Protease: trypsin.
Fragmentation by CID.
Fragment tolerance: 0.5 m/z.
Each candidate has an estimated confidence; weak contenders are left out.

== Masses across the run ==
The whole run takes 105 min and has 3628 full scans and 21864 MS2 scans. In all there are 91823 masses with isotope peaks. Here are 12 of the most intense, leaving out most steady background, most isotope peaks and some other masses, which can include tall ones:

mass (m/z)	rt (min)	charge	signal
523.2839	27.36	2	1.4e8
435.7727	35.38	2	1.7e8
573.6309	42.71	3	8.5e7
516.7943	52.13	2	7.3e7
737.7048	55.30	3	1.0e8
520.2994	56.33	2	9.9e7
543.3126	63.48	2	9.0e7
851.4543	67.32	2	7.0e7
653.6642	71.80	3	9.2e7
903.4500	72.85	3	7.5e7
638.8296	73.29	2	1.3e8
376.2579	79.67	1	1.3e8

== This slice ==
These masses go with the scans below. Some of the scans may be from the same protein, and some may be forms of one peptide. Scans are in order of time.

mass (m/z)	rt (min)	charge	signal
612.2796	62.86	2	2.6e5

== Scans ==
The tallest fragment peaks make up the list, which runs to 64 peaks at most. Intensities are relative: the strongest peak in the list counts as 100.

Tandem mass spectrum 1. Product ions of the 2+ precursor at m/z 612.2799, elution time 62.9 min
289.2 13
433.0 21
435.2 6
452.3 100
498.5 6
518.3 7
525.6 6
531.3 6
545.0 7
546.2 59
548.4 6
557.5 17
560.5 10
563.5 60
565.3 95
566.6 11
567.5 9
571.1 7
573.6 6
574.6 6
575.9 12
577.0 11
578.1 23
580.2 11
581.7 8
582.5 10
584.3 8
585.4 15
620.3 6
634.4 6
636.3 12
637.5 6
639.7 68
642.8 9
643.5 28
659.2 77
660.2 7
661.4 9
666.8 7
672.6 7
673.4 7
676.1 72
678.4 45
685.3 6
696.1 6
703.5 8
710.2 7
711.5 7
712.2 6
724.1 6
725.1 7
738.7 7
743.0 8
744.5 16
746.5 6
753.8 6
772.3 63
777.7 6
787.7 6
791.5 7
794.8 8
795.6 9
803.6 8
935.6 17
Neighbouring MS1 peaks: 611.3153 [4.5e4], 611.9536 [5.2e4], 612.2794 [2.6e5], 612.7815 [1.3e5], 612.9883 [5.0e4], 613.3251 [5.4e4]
Peaks accounted for: y3 +EER (433.0); y4 +L (546.2); y5 +D (661.4); y9 2+ (548.4); b5 (563.5); b6 +D (678.4); b7 +L (791.5)
Likeliest peptide: QFSAEDLEER
ID confidence: probable

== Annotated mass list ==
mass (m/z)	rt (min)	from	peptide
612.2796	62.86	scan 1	QFSAEDLEER